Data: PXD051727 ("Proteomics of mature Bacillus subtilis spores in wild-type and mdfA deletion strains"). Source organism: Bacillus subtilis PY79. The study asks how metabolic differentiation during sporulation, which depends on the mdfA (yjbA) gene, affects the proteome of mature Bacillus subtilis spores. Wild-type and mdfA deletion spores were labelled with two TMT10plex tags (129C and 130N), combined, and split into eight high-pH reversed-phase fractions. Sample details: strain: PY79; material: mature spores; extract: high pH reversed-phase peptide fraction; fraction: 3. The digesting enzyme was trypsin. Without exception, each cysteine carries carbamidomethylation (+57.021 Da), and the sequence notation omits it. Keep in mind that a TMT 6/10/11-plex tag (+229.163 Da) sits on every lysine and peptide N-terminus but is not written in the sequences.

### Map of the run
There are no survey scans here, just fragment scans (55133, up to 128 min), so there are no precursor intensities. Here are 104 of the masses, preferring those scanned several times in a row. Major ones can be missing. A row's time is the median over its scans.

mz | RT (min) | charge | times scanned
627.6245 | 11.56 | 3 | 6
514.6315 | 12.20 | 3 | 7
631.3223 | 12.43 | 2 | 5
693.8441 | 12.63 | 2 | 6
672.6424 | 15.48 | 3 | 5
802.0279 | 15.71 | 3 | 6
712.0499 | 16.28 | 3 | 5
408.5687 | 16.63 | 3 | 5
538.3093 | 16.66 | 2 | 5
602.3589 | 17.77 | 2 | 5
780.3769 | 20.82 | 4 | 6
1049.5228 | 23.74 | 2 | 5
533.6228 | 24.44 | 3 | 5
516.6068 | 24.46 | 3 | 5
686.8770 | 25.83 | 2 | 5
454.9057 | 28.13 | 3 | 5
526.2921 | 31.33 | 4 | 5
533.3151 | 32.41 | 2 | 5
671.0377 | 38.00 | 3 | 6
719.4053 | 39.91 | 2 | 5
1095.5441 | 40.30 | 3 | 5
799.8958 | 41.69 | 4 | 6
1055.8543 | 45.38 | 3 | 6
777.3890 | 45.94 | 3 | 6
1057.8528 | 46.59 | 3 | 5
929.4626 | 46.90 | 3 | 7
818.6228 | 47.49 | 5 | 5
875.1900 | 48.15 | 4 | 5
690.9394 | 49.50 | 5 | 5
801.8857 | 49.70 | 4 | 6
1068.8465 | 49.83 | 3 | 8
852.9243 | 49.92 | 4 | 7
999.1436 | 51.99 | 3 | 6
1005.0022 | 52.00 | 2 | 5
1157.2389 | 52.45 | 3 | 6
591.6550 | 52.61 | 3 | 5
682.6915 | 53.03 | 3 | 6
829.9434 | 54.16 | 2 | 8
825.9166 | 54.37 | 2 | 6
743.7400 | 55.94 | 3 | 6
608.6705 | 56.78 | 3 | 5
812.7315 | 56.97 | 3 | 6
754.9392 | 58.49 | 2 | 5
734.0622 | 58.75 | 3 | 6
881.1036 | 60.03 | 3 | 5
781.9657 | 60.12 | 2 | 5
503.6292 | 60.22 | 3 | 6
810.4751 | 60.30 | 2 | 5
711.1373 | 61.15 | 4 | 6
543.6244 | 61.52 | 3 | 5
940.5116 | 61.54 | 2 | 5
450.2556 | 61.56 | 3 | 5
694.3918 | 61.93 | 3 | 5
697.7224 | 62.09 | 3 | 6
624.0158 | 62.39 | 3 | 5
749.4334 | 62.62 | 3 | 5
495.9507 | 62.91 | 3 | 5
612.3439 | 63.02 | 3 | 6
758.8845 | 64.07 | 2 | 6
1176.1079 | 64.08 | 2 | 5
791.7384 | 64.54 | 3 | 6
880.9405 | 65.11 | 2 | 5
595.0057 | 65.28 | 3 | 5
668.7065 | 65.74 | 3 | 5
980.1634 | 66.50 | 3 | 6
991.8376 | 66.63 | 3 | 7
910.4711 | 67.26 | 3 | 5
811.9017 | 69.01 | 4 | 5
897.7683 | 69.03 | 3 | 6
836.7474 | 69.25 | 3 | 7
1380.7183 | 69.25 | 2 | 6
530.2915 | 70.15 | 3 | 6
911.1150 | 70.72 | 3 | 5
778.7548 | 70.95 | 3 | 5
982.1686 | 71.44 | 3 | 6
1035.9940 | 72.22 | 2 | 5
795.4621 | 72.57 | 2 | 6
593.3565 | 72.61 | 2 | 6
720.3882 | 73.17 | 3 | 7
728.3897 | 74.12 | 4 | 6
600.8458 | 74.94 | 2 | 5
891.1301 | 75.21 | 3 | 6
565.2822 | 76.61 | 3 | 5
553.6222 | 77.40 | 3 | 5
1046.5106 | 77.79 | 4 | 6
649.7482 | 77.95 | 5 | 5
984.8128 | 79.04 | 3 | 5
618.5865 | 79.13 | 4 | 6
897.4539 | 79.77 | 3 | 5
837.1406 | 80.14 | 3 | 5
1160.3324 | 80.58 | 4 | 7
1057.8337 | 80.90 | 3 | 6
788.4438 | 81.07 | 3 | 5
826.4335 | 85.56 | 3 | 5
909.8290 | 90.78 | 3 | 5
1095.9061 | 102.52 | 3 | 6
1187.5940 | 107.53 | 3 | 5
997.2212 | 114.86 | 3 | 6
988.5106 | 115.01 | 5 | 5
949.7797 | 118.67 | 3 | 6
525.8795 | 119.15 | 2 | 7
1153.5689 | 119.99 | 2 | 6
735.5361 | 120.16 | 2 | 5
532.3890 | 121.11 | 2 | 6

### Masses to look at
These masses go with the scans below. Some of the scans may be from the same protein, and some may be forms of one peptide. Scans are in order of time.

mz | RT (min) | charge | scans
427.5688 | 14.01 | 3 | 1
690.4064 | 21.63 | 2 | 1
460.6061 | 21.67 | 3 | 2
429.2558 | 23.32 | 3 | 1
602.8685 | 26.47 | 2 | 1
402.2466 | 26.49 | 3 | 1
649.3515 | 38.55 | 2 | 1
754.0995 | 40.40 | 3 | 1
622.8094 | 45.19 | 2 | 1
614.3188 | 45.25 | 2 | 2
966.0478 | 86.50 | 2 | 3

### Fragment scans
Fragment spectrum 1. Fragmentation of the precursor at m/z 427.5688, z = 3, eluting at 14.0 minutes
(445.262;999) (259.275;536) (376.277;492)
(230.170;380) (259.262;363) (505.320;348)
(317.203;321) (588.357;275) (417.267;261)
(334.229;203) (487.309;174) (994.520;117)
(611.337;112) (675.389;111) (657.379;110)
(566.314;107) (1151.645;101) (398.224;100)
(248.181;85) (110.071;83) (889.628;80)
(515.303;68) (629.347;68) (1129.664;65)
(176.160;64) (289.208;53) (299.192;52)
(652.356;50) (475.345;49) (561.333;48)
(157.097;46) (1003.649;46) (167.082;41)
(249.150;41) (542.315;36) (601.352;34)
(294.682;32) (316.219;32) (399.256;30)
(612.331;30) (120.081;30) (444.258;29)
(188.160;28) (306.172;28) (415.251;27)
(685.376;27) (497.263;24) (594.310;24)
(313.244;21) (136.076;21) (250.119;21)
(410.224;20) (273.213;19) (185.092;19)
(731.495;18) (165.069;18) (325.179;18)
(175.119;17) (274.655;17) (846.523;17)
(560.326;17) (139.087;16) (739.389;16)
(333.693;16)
Peaks accounted for:
PS-28 internal: 157.097
PS-18 internal: 167.082
PS internal: 185.092
cleaved tag: 230.170
a1: 289.208
b1: 317.203
y1: 376.277
a2: 417.267
b2: 445.262
y2-18: 487.309
y2: 505.320
b3: 542.315
y3-64: 588.357
a4: 601.352
b4-18: 611.337
b4: 629.347
y3: 652.356
y4-64: 675.389
y4: 739.389
Top hit: SQPSM(+15.99)EK
Certainty: confident, 99%
Other contenders: none in contention

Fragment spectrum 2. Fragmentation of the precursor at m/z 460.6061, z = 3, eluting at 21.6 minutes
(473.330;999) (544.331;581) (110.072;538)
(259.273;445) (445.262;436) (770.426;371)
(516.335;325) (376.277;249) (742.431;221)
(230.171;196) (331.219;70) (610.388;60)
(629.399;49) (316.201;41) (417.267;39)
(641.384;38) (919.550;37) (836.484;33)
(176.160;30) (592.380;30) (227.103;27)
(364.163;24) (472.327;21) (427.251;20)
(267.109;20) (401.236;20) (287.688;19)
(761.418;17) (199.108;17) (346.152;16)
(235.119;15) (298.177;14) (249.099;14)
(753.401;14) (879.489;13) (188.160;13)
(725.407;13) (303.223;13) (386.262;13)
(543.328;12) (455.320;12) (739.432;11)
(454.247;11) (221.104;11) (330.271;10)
Peaks accounted for:
immonium H: 110.072
PE-28 internal: 199.108
PE internal: 227.103
cleaved tag: 230.171
HP internal: 235.119
EH-18 internal: 249.099
EH internal: 267.109
a1: 303.223
b1: 331.219
PEH-18 internal: 346.152
PEH internal: 364.163
y1: 376.277
a2: 417.267
b2-18: 427.251
b2: 445.262
b6^2+: 454.247
y2-18: 455.320
y2: 473.330
a3: 516.335
b3: 544.331
y3-18: 592.380
y3: 610.388
b4: 641.384
y4: 739.432
a5: 742.431
b5-17: 753.401
b5: 770.426
y5: 836.484
Top hit: TNVPEHPK
Certainty: confident, 99%
Other contenders: none in contention

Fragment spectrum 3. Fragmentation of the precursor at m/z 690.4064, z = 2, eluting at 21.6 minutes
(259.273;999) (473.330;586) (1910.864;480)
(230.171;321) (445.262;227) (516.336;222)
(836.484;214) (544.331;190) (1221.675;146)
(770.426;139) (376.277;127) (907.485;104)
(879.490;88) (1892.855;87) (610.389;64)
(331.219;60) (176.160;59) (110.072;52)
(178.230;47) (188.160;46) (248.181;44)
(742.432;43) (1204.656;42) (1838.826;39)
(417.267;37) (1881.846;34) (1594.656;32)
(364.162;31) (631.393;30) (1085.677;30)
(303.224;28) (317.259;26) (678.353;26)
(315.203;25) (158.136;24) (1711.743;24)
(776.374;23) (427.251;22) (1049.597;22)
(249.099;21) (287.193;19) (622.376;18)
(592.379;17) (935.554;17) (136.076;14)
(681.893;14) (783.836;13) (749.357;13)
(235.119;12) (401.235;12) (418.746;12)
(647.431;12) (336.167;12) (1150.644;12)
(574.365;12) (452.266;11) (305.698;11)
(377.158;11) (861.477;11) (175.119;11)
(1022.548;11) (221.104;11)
Same neutral mass as scan 2, at another charge and at about the same time. Shared peaks include that scan's b1, b2, b3, b5, y1, y2, y3 and y5.
Peaks accounted for:
immonium H: 110.072
cleaved tag: 230.171
HP internal: 235.119
a1: 303.224
b1: 331.219
PEH internal: 364.162
y1: 376.277
a2: 417.267
y5^2+: 418.746
b2-18: 427.251
b2: 445.262
y2: 473.330
a3: 516.336
b3: 544.331
y3-18: 592.379
y3: 610.389
precursor-17^2+: 681.893
a5: 742.432
b5: 770.426
y5: 836.484
a6: 879.490
b6: 907.485
y6: 935.554
y7: 1049.597
Top hit: TNVPEHPK
Certainty: confident, 99%
Other contenders: none in contention

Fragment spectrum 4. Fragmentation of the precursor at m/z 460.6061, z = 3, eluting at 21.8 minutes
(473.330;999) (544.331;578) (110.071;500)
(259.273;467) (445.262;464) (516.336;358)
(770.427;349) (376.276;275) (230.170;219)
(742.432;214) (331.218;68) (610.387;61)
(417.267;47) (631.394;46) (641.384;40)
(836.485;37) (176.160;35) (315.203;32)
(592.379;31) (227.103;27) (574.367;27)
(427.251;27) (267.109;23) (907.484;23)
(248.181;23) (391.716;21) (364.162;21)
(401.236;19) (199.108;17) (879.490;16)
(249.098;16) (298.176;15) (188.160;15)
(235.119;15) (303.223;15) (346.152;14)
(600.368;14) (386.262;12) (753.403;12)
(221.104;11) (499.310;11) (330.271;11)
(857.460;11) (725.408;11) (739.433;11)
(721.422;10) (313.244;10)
The same precursor as scan 2 and at about the same time. Recurring here: that scan's b3, b4, b5, y1, y2, y3, y4 and y5.
Peaks accounted for:
immonium H: 110.071
PE-28 internal: 199.108
PE internal: 227.103
cleaved tag: 230.170
HP internal: 235.119
EH-18 internal: 249.098
EH internal: 267.109
a1: 303.223
b1: 331.218
PEH-18 internal: 346.152
PEH internal: 364.162
y1: 376.276
a2: 417.267
b2-18: 427.251
b2: 445.262
y2: 473.330
a3: 516.336
b3: 544.331
y3-18: 592.379
y3: 610.387
b4: 641.384
y4-18: 721.422
y4: 739.433
a5: 742.432
b5-17: 753.403
b5: 770.427
y5: 836.485
a6: 879.490
b6: 907.484
Top hit: TNVPEHPK
Certainty: confident, 99%
Other contenders: none in contention

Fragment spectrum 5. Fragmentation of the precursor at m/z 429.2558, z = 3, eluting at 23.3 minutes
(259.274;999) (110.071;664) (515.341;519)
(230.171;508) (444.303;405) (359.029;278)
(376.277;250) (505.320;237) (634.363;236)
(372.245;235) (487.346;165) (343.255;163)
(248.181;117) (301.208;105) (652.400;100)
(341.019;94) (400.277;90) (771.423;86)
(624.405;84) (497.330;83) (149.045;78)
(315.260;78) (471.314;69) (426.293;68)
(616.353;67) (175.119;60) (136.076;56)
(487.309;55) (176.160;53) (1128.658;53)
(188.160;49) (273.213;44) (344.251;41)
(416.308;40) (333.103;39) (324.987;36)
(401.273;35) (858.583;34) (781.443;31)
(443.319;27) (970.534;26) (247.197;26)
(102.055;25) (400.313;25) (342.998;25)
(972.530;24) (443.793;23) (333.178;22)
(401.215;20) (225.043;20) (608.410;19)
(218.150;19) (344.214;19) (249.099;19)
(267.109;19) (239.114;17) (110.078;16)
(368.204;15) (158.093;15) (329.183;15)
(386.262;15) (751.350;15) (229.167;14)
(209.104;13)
Peaks accounted for:
immonium E: 102.055
immonium H: 110.071
AH internal: 209.104
cleaved tag: 230.171
HE-28 internal: 239.114
HE-18 internal: 249.099
HE internal: 267.109
a1: 315.260
b1: 343.255
y1: 376.277
a2: 416.308
b2-18: 426.293
b2: 444.303
y2-18: 487.309
a3: 487.346
b3-18: 497.330
y2: 505.320
b3: 515.341
y3-18: 616.353
a4: 624.405
y3: 634.363
b4: 652.400
y4: 771.423
b5: 781.443
Top hit: LTAHEEK
Certainty: confident, 99%
Other contenders: none in contention

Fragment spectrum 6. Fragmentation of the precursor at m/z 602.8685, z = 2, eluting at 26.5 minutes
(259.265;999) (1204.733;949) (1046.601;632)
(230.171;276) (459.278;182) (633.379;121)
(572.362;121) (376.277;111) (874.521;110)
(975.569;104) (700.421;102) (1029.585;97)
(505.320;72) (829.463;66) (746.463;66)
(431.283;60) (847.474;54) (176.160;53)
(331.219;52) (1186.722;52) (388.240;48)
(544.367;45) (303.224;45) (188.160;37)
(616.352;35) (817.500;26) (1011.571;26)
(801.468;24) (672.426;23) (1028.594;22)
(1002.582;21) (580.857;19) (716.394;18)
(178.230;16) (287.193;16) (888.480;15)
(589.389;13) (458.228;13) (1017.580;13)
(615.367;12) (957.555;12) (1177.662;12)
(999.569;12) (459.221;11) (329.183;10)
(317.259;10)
Peaks accounted for:
cleaved tag: 230.171
a1: 303.224
b1: 331.219
y1: 376.277
b2: 388.240
a3: 431.283
b3: 459.278
y2: 505.320
a4: 544.367
b4: 572.362
y3-18: 615.367
y3-17: 616.352
y3: 633.379
a5: 672.426
b5: 700.421
y4: 746.463
a6: 801.468
y5: 817.500
b6: 829.463
y6: 874.521
precursor: 1204.733
Top hit: TGAIQEK
Certainty: confident, 99%
Other contenders: none in contention

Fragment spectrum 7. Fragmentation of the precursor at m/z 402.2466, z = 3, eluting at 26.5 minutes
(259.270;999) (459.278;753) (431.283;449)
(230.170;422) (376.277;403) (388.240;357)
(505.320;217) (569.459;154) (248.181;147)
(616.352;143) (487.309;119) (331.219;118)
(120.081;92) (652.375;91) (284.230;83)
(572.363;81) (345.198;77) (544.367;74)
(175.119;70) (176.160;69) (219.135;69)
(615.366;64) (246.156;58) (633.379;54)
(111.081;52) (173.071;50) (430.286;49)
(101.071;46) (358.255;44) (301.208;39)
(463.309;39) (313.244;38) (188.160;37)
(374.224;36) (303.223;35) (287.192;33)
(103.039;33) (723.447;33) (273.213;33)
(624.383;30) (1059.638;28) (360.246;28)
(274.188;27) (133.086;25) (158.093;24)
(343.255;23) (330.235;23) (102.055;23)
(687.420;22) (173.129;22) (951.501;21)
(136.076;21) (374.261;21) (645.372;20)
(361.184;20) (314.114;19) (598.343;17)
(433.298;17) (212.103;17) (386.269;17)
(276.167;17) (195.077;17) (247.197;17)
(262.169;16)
The same neutral mass as scan 6, in a different charge state and at about the same time. Shared peaks include scan 6's b1, b2, b3, b4, y1, y2 and y3.
Peaks accounted for:
immonium Q: 101.071
immonium E: 102.055
cleaved tag: 230.170
a1: 303.223
b1: 331.219
a2: 360.246
y1: 376.277
b2: 388.240
a3: 431.283
b3: 459.278
y2-18: 487.309
y2: 505.320
a4: 544.367
b4: 572.363
y3-18: 615.366
y3-17: 616.352
y3: 633.379
Top hit: TGAIQEK
Certainty: confident, 99%
Other contenders: none in contention

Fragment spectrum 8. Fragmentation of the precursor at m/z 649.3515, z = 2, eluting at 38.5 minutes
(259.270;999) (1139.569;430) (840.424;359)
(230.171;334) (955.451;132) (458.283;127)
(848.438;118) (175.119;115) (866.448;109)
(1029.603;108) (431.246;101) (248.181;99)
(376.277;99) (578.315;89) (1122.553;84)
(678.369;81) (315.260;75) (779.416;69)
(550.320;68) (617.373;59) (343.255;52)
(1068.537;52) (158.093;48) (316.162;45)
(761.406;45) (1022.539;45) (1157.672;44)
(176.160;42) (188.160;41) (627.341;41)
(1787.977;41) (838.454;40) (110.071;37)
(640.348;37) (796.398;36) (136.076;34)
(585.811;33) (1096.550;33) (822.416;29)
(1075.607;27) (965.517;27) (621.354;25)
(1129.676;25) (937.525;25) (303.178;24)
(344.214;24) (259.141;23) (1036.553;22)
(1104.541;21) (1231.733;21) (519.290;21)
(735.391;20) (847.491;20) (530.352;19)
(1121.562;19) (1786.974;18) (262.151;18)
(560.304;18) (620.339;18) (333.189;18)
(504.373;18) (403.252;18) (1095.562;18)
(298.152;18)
Peaks accounted for:
immonium Y: 136.076
y1-17: 158.093
y1: 175.119
cleaved tag: 230.171
y2-17: 259.141
a1: 315.260
y3-17: 316.162
y3: 333.189
b1: 343.255
b2: 458.283
y5: 519.290
y6: 620.339
precursor-18^2+: 640.348
b4: 678.369
b5-18: 761.406
b5: 779.416
y8-18: 822.416
a6: 838.454
y8: 840.424
b6-18: 848.438
b6: 866.448
a7: 937.525
y9: 955.451
b7: 965.517
b8: 1022.539
Top hit: IDGYTSVGTR
Certainty: confident, 99%
Other contenders: none in contention

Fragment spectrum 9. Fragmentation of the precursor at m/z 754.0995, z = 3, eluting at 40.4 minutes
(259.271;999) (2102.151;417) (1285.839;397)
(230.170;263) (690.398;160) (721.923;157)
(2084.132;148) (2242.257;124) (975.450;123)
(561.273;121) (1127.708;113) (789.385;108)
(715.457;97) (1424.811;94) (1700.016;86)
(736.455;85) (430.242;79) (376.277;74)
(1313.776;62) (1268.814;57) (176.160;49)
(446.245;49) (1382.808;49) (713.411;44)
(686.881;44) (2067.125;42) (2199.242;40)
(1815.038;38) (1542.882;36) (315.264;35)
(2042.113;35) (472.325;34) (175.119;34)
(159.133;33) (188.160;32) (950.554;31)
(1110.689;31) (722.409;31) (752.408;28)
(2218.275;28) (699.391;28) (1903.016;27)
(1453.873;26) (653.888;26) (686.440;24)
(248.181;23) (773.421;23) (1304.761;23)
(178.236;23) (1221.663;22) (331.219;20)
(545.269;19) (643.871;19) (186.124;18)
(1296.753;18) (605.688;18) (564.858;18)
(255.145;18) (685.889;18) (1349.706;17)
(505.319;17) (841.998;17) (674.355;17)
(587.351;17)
Peaks accounted for:
cleaved tag: 230.170
b1: 331.219
y1: 376.277
b2: 446.245
y2: 505.319
b3: 561.273
y12^3+: 605.688
b4: 674.355
y4: 715.457
y9^2+: 736.455
b10^2+: 773.421
b5: 789.385
y11-17^2+: 841.998
b7: 975.450
y7-17: 1268.814
y7: 1285.839
y11: 1700.016
y12: 1815.038
Top hit: TDDLDADGKRPIEK
Certainty: confident, 99%
Other contenders: none in contention

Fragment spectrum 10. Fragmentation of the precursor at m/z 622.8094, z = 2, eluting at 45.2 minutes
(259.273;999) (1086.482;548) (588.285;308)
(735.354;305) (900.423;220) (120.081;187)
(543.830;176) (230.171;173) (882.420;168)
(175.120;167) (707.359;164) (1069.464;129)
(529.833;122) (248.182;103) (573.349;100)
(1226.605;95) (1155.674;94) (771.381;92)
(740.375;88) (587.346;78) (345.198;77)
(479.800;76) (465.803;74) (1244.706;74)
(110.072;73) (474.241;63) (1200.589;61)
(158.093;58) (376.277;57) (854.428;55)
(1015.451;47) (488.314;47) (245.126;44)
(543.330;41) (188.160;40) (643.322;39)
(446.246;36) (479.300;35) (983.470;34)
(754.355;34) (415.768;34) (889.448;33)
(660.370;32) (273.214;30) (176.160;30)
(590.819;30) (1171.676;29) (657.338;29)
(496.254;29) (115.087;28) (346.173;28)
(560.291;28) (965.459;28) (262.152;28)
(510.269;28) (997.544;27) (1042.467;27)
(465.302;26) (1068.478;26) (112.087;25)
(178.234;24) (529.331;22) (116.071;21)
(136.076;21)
Peaks accounted for:
immonium R-17: 112.087
immonium F: 120.081
y1-17: 158.093
y1: 175.120
cleaved tag: 230.171
y2-17: 245.126
y2: 262.152
b1: 345.198
y3-17: 346.173
a2: 446.246
b2: 474.241
y4: 510.269
a3: 560.291
b3: 588.285
y5: 657.338
a4: 707.359
b4: 735.354
y6-17: 754.355
y6: 771.381
a5: 854.428
b5: 882.420
y7: 900.423
b6-18: 965.459
b6: 983.470
Top hit: DENFFTSR
Certainty: confident, 99%
Other contenders: none in contention

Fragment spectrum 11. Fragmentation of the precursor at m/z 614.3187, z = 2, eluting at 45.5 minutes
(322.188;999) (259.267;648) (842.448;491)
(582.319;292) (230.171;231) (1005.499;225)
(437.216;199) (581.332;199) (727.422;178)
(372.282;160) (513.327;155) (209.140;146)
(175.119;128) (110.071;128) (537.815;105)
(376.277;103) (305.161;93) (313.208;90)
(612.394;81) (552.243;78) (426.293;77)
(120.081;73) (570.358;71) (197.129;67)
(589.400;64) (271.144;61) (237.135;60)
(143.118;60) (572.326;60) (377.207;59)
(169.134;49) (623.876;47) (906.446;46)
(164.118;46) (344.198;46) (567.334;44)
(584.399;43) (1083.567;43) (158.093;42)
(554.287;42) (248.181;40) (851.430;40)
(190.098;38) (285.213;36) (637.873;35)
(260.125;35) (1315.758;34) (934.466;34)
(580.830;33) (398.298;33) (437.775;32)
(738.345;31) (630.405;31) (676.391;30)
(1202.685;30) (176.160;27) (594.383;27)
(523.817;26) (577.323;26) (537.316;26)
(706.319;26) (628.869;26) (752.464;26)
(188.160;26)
Peaks accounted for:
immonium F: 120.081
y1-17: 158.093
y1: 175.119
cleaved tag: 230.171
y2-17: 305.161
y2: 322.188
b1: 377.207
b2-64: 426.293
y3: 437.216
b3-64: 513.327
y4: 552.243
b3: 577.323
precursor-64^2+: 582.319
b4-64: 612.394
b4: 676.391
b5-64: 727.422
y6: 738.345
b6-64: 842.448
y7: 851.430
b6: 906.446
Top hit: M(+15.99)ISVN(+0.98)DFR
Certainty: confident, 99%
Other contenders: none in contention

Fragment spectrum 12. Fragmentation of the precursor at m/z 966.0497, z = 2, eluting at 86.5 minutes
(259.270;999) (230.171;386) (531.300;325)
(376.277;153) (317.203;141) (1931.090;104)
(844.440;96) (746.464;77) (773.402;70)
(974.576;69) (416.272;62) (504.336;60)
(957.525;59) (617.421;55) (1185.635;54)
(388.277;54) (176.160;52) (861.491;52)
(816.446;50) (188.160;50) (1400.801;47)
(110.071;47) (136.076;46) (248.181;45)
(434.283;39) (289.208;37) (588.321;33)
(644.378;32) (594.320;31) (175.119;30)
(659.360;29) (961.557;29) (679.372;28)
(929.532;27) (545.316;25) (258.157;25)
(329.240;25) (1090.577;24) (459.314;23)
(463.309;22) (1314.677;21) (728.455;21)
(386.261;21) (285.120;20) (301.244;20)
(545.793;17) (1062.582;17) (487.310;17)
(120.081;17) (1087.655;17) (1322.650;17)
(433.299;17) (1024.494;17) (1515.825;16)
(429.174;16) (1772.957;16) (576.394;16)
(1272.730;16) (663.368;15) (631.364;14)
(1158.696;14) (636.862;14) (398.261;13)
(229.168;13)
Peaks accounted for:
cleaved tag: 230.171
a1: 289.208
b1: 317.203
y1: 376.277
a2: 388.277
b2-18: 398.261
b2: 416.272
y2-17: 487.310
y2: 504.336
b3: 531.300
b4: 588.321
y3: 617.421
a5: 631.364
b5: 659.360
y4-18: 728.455
y4: 746.464
b6: 773.402
a7: 816.446
b7: 844.440
y5: 861.491
a8: 929.532
b8: 957.525
y6: 974.576
y7: 1087.655
y8: 1158.696
b10: 1185.635
y9: 1272.730
b11: 1314.677
y11: 1400.801
y12: 1515.825
precursor: 1931.090
Top hit: SVDGANAILDELQK
Certainty: confident, 99%
Other contenders: none in contention

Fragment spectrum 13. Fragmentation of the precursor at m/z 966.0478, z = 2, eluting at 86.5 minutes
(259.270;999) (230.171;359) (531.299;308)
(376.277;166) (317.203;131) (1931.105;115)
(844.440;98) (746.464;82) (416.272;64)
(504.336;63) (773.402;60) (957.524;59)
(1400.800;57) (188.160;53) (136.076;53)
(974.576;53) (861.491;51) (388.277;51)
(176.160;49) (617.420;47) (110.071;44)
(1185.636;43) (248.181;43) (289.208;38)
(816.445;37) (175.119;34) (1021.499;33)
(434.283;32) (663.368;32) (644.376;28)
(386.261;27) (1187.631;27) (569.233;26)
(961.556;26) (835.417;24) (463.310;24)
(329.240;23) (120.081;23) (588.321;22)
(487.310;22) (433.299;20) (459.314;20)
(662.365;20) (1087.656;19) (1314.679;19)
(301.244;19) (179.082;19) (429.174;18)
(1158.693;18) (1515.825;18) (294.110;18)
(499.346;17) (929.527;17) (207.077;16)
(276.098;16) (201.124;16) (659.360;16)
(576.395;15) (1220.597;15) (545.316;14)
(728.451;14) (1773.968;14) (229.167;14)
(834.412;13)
The same precursor as scan 12 and at about the same time. The peaks in common include that scan's y3, y4, y5, y6, y7, y8, y11 and y12.
Peaks accounted for:
cleaved tag: 230.171
a1: 289.208
b1: 317.203
y1: 376.277
a2: 388.277
b2: 416.272
y2-17: 487.310
y2: 504.336
b3: 531.299
b4: 588.321
y3: 617.420
b5: 659.360
y4-18: 728.451
y4: 746.464
b6: 773.402
a7: 816.445
b7: 844.440
y5: 861.491
a8: 929.527
b8: 957.524
y6: 974.576
y7: 1087.656
y8: 1158.693
b10: 1185.636
b11: 1314.679
y11: 1400.800
y12: 1515.825
Top hit: SVDGANAILDELQK
Certainty: confident, 99%
Other contenders: none in contention

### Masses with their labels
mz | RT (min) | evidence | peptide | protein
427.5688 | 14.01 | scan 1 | SQPSM(+15.99)EK | yhfQ
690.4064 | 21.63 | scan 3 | TNVPEHPK | yhfQ
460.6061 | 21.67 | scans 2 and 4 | TNVPEHPK | yhfQ
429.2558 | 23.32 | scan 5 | LTAHEEK | yhfQ
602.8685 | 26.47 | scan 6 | TGAIQEK | efp
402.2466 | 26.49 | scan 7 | TGAIQEK | efp
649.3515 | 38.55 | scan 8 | IDGYTSVGTR | yhfQ
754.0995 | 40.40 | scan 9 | TDDLDADGKRPIEK | yhfQ
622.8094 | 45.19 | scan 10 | DENFFTSR | yhfQ
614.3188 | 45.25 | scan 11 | M(+15.99)ISVN(+0.98)DFR | efp
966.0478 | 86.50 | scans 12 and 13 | SVDGANAILDELQK | yhfQ

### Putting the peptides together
- Scans 1, 2, 3, 4, 5, 8, 9, 10, 12 and 13: 7 peptides of Putative ABC transporter substrate-binding lipoprotein YhfQ (yhfQ, C0SP94). These scans cover residues 43-50, 91-107, 170-176, 205-212, 262-275 and 303-316 of its 323 residues.
- Scans 6, 7 and 11: 2 peptides of Elongation factor P (efp, P49778). These scans cover residues 1-8 and 46-52 of its 185 residues.